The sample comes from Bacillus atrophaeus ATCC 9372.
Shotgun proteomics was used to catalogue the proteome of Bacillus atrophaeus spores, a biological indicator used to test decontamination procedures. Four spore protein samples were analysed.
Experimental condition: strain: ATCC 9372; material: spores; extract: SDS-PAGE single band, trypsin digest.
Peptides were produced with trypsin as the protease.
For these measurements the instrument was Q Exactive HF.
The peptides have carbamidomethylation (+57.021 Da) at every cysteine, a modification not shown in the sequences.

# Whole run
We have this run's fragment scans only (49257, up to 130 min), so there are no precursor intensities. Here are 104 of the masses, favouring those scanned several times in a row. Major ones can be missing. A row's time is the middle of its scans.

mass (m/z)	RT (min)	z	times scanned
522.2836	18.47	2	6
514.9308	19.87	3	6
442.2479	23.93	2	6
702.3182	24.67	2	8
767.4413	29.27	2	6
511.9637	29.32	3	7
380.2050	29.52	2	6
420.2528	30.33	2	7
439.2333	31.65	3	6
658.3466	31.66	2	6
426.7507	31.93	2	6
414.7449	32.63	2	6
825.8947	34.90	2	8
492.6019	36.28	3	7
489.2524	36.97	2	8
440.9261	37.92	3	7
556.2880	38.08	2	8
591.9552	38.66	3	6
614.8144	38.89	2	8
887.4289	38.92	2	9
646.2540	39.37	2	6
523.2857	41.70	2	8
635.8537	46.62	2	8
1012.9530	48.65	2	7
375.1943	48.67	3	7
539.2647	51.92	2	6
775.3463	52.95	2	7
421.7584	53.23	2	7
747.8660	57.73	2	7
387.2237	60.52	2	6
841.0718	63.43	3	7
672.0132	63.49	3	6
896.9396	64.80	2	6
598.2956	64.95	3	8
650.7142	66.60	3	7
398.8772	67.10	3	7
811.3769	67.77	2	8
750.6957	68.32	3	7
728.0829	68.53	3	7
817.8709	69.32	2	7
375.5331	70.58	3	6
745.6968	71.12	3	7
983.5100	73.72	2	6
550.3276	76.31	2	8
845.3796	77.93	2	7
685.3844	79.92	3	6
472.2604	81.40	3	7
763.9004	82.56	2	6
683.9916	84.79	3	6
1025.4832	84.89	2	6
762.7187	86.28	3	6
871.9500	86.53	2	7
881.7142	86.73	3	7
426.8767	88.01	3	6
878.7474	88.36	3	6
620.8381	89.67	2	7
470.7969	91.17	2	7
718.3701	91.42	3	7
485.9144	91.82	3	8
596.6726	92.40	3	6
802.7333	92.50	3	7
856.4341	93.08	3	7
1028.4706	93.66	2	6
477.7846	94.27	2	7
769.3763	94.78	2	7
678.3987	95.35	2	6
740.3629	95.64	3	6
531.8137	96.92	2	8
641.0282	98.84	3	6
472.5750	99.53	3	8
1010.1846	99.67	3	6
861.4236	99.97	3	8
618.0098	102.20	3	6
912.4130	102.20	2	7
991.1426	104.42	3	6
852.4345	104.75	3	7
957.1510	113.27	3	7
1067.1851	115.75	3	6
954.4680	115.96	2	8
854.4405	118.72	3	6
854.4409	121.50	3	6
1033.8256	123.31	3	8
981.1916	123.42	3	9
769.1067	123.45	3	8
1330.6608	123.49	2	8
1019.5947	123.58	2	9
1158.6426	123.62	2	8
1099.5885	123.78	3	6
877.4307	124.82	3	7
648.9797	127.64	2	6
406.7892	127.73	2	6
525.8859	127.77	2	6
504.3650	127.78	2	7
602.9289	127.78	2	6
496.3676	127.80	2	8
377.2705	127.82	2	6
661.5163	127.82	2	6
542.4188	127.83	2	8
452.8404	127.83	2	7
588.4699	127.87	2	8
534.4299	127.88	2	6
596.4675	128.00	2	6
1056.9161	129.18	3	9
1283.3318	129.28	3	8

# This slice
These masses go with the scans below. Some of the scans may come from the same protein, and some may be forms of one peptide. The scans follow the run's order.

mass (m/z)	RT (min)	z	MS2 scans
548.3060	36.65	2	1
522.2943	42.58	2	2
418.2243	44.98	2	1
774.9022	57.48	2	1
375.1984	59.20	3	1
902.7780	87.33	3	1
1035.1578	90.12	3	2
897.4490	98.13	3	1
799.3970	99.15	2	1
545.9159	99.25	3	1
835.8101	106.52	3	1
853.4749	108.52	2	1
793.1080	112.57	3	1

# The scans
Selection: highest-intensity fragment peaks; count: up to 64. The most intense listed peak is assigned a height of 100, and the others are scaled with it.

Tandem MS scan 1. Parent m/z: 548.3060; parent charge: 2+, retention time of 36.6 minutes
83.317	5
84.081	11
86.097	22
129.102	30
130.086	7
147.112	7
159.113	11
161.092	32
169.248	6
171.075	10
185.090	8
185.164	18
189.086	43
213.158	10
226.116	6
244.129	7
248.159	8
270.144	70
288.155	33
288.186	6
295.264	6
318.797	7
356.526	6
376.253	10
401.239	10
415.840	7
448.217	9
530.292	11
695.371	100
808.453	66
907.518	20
Putative IDs:
1) TSVIFGDKTK - 0.99
From: RNA methyltransferase (BATR1942_01625, A0ABM5LU84)
Fragment ions:
  84.081 imm(K-NH3)
  86.097 imm(L/I)
  129.102 y1-H2O
  130.086 y1-NH3
  147.112 y1
  161.092 a2
  171.075 b2-H2O
  185.164 internal-VI-CO
  189.086 b2
  213.158 internal-VI
  244.129 internal-DK
  248.159 y2
  270.144 b3-H2O
  288.155 b3
  376.253 y3
  401.239 b4
  448.217 internal-FGDK
  530.292 b5-H2O
  695.371 y6
  808.453 y7
  907.518 y8

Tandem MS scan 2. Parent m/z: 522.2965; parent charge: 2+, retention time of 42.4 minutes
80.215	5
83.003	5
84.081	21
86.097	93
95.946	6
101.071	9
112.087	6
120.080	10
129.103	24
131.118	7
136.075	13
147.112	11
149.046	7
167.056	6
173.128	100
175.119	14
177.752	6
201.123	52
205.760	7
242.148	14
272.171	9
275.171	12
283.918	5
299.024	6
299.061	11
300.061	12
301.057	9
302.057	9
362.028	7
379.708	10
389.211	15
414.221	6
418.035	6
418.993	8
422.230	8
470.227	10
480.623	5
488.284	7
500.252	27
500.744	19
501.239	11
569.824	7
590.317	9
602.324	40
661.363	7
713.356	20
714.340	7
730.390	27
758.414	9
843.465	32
Putative IDs:
1) SIIQNVNGAK - 0.99
From: RNA methyltransferase (BATR1942_01625, A0ABM5LU84)
Fragment ions:
  84.081 imm(K-NH3)
  86.097 imm(L/I)
  101.071 imm(Q)
  129.103 y1-H2O
  147.112 y1
  173.128 a2
  201.123 b2
  242.148 internal-IQ
  275.171 y3
  389.211 y4
  488.284 y5
  602.324 y6
  713.356 y7-NH3
  843.465 y8

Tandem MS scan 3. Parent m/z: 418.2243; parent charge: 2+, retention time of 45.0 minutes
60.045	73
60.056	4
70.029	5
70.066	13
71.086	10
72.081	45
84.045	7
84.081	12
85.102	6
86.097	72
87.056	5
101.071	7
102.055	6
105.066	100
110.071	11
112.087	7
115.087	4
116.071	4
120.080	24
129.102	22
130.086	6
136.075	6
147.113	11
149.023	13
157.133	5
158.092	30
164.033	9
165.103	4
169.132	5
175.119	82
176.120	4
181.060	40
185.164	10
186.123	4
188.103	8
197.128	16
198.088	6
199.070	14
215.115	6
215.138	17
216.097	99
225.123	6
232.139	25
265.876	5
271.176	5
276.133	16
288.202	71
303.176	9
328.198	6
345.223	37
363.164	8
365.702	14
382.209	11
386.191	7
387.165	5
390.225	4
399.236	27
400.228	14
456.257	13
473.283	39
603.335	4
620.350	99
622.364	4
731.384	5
Putative IDs:
1) SQFQIGR - 0.99
From: RNA methyltransferase (BATR1942_01625, A0ABM5LU84)
Fragment ions:
  60.045 a1
  84.045 imm(Q-NH3)
  86.097 imm(L/I)
  101.071 imm(Q)
  112.087 imm(R-NH3)
  120.080 imm(F)
  158.092 y1-NH3
  175.119 y1
  176.120 y1 M+1
  188.103 a2
  198.088 b2-H2O
  199.070 b2-NH3
  215.115 y2-NH3
  216.097 b2
  232.139 y2
  276.133 internal-QF
  328.198 y3-NH3
  345.223 y3
  363.164 b3
  456.257 y4-NH3
  473.283 y4
  620.350 y5
  731.384 y6-NH3

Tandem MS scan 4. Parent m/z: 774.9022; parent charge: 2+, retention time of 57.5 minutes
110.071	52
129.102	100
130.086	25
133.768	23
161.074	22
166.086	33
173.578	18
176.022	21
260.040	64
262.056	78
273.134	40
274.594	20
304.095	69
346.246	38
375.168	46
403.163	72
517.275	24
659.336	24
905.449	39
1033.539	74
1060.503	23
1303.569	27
Putative IDs:
1) GMDVIKESIDDAKK - 0.90
From: RNA methyltransferase (BATR1942_01625, A0ABM5LU84)
Fragment ions:
  129.102 y1-H2O
  130.086 y1-NH3
  161.074 a2
  304.095 b3
  346.246 y3
  375.168 a4
  403.163 b4
  517.275 y9 2+
  905.449 y8
  1033.539 y9

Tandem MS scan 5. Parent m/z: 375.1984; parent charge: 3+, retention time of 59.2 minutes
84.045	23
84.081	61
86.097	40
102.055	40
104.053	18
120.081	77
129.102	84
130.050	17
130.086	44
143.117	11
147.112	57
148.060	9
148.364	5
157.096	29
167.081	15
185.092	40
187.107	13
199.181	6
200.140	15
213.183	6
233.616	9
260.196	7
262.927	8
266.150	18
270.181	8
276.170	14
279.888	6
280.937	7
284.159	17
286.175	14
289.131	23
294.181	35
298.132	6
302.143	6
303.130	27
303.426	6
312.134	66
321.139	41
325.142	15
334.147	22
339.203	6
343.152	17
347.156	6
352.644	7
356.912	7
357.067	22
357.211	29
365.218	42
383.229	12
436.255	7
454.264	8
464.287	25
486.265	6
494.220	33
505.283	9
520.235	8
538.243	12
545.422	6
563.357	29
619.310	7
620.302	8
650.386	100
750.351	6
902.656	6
Putative IDs:
1) FKVEDMNIK - 0.99
From: RNA methyltransferase (BATR1942_01625, A0ABM5LU84)
Fragment ions:
  84.045 imm(E-H2O)
  84.081 imm(K-NH3)
  86.097 imm(L/I)
  102.055 imm(E)
  104.053 imm(M)
  120.081 imm(F)
  129.102 y1-H2O
  130.086 y1-NH3
  147.112 y1
  260.196 y2
  276.170 b2
  302.143 y5-NH3 2+
  357.211 y3-NH3
  486.265 b4-H2O
  505.283 y4
  619.310 b5
  620.302 y5
  750.351 b6

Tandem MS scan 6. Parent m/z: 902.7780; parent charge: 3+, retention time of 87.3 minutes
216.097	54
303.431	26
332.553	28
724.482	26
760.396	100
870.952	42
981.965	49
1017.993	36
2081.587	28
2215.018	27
Putative IDs:
1) SQSGSIIAGLYGM[Oxidation]DSHNIVPIKDCK - 0.60
2) another sequence or form - 0.40
From: RNA methyltransferase (BATR1942_01625, A0ABM5LU84), if the peptide is right
Fragment ions:
  216.097 b2
  760.396 y6
  981.965 y17 2+

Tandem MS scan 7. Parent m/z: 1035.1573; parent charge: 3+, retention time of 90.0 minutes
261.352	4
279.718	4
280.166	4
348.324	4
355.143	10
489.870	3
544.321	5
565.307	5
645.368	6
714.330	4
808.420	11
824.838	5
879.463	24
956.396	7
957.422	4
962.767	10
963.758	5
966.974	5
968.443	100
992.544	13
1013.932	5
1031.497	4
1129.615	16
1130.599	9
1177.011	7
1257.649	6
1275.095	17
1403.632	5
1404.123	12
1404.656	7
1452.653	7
Putative IDs:
1) VTPPCPVYEQCGGCQLQHLAYTQQLR - 0.90
From: RNA methyltransferase (BATR1942_01625, A0ABM5LU84)
Fragment ions:
  280.166 b3-H2O
  355.143 internal-PPC
  544.321 y4
  565.307 y9 2+
  645.368 y5
  808.420 y6
  879.463 y7
  966.974 y16 2+
  968.443 y24 3+
  992.544 y8
  1129.615 y9
  1257.649 y10
  1275.095 y21 2+
  1403.632 y23 2+
  1404.123 y23 2+ M+1

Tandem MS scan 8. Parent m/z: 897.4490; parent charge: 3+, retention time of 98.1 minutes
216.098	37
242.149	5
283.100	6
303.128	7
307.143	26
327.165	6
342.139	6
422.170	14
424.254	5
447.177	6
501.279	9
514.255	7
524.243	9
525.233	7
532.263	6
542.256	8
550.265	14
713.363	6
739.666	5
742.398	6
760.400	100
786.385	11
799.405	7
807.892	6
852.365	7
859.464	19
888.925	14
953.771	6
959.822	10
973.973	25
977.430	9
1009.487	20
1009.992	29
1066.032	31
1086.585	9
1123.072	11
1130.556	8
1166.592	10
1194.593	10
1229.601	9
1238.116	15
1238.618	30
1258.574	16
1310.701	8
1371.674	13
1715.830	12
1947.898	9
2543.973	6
Putative IDs:
1) SQSGSIIAGLYGMDSHNIVPIKDCK - 0.99
From: RNA methyltransferase (BATR1942_01625, A0ABM5LU84)
Fragment ions:
  216.098 b2
  242.149 internal-IAG
  303.128 b3
  307.143 y2
  342.139 b4-H2O
  422.170 y3
  424.254 internal-NIVP
  447.177 b5
  532.263 y4-H2O
  542.256 b6-H2O
  550.265 y4
  713.363 y12 2+
  742.398 y6-H2O
  760.400 y6
  859.464 y7
  888.925 y15 2+
  973.973 y17 2+
  1009.487 y18 2+
  1009.992 y18 2+ M+1
  1066.032 y19 2+
  1086.585 y9
  1194.593 y22 2+
  1229.601 y23-NH3 2+
  1238.116 y23 2+
  1238.618 y23 2+ M+1
  1310.701 y11

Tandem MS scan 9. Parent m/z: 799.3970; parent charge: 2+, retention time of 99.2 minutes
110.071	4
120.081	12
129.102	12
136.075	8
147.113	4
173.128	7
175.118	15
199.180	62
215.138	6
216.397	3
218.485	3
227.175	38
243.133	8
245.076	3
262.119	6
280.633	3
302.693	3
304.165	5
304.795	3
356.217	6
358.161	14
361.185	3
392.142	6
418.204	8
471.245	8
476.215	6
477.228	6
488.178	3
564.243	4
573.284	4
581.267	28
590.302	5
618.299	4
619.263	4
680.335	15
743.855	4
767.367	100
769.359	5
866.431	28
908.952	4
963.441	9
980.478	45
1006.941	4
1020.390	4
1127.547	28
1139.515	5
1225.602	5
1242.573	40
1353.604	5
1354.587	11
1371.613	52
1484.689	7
Putative IDs:
1) ILEDFNVSVYNER - 0.99
From: RNA methyltransferase (BATR1942_01625, A0ABM5LU84)
Fragment ions:
  120.081 imm(F)
  136.075 imm(Y)
  175.118 y1
  199.180 a2
  215.138 internal-LE-CO
  227.175 b2
  243.133 internal-LE
  245.076 internal-ED
  262.119 internal-FN
  356.217 b3
  358.161 internal-LED
  361.185 internal-FNV
  392.142 internal-EDF
  418.204 y3
  471.245 b4
  476.215 internal-DFNV
  564.243 y4-NH3
  581.267 y4
  680.335 y5
  767.367 y6
  866.431 y7
  980.478 y8
  1127.547 y9
  1242.573 y10
  1353.604 y11-H2O
  1354.587 y11-NH3
  1371.613 y11
  1484.689 y12

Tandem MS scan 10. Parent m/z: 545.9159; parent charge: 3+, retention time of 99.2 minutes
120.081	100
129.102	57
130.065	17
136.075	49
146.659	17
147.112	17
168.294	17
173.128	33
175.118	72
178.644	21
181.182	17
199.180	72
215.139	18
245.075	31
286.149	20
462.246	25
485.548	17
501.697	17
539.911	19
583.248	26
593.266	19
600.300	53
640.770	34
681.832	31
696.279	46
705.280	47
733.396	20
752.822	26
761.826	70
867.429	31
Putative IDs:
1) ILEDFNVSVYNER and a calcium ion in place of two protons (+37.947 Da), position not fixed by the fragments - 0.30
2) another sequence or form - 0.70
From: RNA methyltransferase (BATR1942_01625, A0ABM5LU84), if the peptide is right
Fragment ions:
  120.081 imm(F)
  136.075 imm(Y)
  175.118 y1
  199.180 a2
  245.075 internal-ED
  539.911 p-H2O 3+
  583.248 y9 2+
  600.300 b5-H2O
  640.770 y10 2+
  696.279 y11-H2O 2+
  705.280 y11 2+
  752.822 y12-H2O 2+
  761.826 y12 2+

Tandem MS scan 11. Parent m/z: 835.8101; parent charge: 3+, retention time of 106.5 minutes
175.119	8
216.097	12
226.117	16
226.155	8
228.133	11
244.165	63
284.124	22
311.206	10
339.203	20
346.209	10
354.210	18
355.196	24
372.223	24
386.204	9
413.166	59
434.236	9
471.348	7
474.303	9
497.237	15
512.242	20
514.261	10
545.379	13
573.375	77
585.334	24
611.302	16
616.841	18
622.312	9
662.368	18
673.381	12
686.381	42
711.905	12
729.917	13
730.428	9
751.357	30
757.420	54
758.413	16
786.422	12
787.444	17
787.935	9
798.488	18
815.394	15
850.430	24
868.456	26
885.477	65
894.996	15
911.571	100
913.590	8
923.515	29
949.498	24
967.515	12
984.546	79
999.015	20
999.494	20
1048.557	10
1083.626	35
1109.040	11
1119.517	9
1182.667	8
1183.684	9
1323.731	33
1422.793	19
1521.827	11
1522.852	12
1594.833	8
Putative IDs:
1) KVVFVPGALPGEEVVVQATNVQPK - 0.99
From: RNA methyltransferase (BATR1942_01625, A0ABM5LU84)
Fragment ions:
  216.097 internal-TN
  226.117 internal-QP
  226.155 y2-H2O
  228.133 internal-VQ
  244.165 y2
  284.124 internal-PGE
  339.203 internal-PGAL
  346.209 internal-VVF
  354.210 y3-H2O
  355.196 y3-NH3
  372.223 y3
  386.204 internal-ATNV
  413.166 internal-PGEE
  434.236 y8-H2O 2+
  474.303 b4
  545.379 a5
  573.375 b5
  585.334 y5
  611.302 internal-PGEEVV
  662.368 b13 2+
  686.381 y6
  711.905 b14 2+
  757.420 y7
  798.488 b8
  868.456 y8-NH3
  885.477 y8
  911.571 b9
  967.515 y9-NH3
  984.546 y9
  1323.731 b13
  1422.793 b14
  1594.833 y15

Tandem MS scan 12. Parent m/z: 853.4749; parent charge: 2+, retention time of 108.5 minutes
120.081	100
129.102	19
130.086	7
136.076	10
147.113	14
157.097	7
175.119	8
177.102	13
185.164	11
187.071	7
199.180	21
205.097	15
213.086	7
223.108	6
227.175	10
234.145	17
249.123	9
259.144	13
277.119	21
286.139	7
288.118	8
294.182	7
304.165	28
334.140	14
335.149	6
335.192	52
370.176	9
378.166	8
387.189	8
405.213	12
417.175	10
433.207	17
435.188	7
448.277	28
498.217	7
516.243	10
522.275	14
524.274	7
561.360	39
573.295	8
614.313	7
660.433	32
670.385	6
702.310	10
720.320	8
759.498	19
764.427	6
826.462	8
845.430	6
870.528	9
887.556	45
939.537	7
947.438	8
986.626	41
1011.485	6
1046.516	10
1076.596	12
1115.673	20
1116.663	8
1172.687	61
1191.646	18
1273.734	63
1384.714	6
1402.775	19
Putative IDs:
1) VGFETGEVQVVLITSK - 0.99
From: RNA methyltransferase (BATR1942_01625, A0ABM5LU84)
Fragment ions:
  120.081 imm(F)
  129.102 a2
  130.086 y1-NH3
  147.113 y1
  157.097 b2
  177.102 internal-GF-CO
  187.071 internal-GE
  199.180 internal-LI-CO
  205.097 internal-GF
  227.175 internal-LI
  234.145 y2
  249.123 internal-FE-CO
  277.119 internal-FE
  286.139 internal-GEV
  288.118 internal-ETG
  304.165 b3
  334.140 internal-GFE
  335.192 y3
  378.166 internal-FET
  387.189 internal-TGEV
  405.213 a4
  433.207 b4
  435.188 internal-GFET
  448.277 y4
  516.243 b5-H2O
  561.360 y5
  660.433 y6
  702.310 b7-H2O
  720.320 b7
  759.498 y7
  870.528 y8-NH3
  887.556 y8
  947.438 b9
  986.626 y9
  1046.516 b10
  1115.673 y10
  1172.687 y11
  1273.734 y12
  1402.775 y13

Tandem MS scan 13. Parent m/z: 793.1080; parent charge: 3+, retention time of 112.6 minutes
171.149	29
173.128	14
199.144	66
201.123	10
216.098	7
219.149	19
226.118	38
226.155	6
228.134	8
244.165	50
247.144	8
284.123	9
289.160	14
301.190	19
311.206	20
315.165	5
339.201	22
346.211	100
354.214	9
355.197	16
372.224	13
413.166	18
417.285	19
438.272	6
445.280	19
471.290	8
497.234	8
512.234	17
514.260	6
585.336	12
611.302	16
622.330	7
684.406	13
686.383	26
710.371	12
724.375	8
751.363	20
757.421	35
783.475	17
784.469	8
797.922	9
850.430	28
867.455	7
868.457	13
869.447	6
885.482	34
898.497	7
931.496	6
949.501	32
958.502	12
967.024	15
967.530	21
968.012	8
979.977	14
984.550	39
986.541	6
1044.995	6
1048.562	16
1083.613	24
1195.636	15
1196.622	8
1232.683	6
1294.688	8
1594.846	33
Relative to scan 11, this peptide measures about 128.11 Da lighter. The peaks in common include scan 11's y2, y3, y5, y6, y7, y8, y9 and y15. Moved by the same mass: scan 11's b5 to 445.280 (b4 here), b9 to 783.475 (b8 here), b13 to 1195.636 (b12 here), b14 to 1294.688 (b13 here).
Putative IDs:
1) VVFVPGALPGEEVVVQATNVQPK - 0.99
From: RNA methyltransferase (BATR1942_01625, A0ABM5LU84)
Fragment ions:
  171.149 a2
  199.144 b2
  216.098 internal-TN
  219.149 internal-VF-CO
  226.118 internal-QP
  226.155 y2-H2O
  228.134 internal-VQ
  244.165 y2
  247.144 internal-VF
  284.123 internal-PGE
  315.165 internal-TNV
  339.201 internal-PGAL
  346.211 b3
  354.214 y3-H2O
  355.197 y3-NH3
  372.224 y3
  413.166 internal-PGEE
  417.285 a4
  445.280 b4
  471.290 y4
  512.234 internal-PGEEV
  585.336 y5
  611.302 internal-PGEEVV
  686.383 y6
  757.421 y7
  783.475 b8
  797.922 y15 2+
  868.457 y8-NH3
  885.482 y8
  958.502 y19-NH3 2+
  967.024 y19 2+
  967.530 y9-NH3
  984.550 y9
  1083.613 y10
  1195.636 b12
  1294.688 b13
  1594.846 y15

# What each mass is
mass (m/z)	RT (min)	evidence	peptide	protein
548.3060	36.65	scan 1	TSVIFGDKTK	RNA methyltransferase (A0ABM5LU84)
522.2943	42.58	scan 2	SIIQNVNGAK	RNA methyltransferase (A0ABM5LU84)
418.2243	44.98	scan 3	SQFQIGR	RNA methyltransferase (A0ABM5LU84)
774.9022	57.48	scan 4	GMDVIKESIDDAKK	RNA methyltransferase (A0ABM5LU84)
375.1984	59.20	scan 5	FKVEDMNIK	RNA methyltransferase (A0ABM5LU84)
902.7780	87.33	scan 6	SQSGSIIAGLYGM[Oxidation]DSHNIVPIKDCK (uncertain)	RNA methyltransferase (A0ABM5LU84), if the peptide is right
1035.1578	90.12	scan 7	VTPPCPVYEQCGGCQLQHLAYTQQLR	RNA methyltransferase (A0ABM5LU84)
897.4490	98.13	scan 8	SQSGSIIAGLYGMDSHNIVPIKDCK	RNA methyltransferase (A0ABM5LU84)
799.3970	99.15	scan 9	ILEDFNVSVYNER	RNA methyltransferase (A0ABM5LU84)
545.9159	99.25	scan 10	ILEDFNVSVYNER, carrying a calcium ion in place of two protons (+37.947 Da) at an undetermined site (only a guess)	RNA methyltransferase (A0ABM5LU84), if the peptide is right
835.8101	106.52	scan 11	KVVFVPGALPGEEVVVQATNVQPK	RNA methyltransferase (A0ABM5LU84)
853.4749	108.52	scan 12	VGFETGEVQVVLITSK	RNA methyltransferase (A0ABM5LU84)
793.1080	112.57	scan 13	VVFVPGALPGEEVVVQATNVQPK	RNA methyltransferase (A0ABM5LU84)

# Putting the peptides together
- Scans 1, 2, 3, 4, 5, 7, 8, 9, 11, 12 and 13: 11 peptides of RNA methyltransferase (BATR1942_01625, A0ABM5LU84). These scans cover residues 38-61, 78-103, 119-127, 142-173, 189-201, 214-229, 251-270 and 344-357 of its 466 residues. Scans 6 and 10 may belong here too.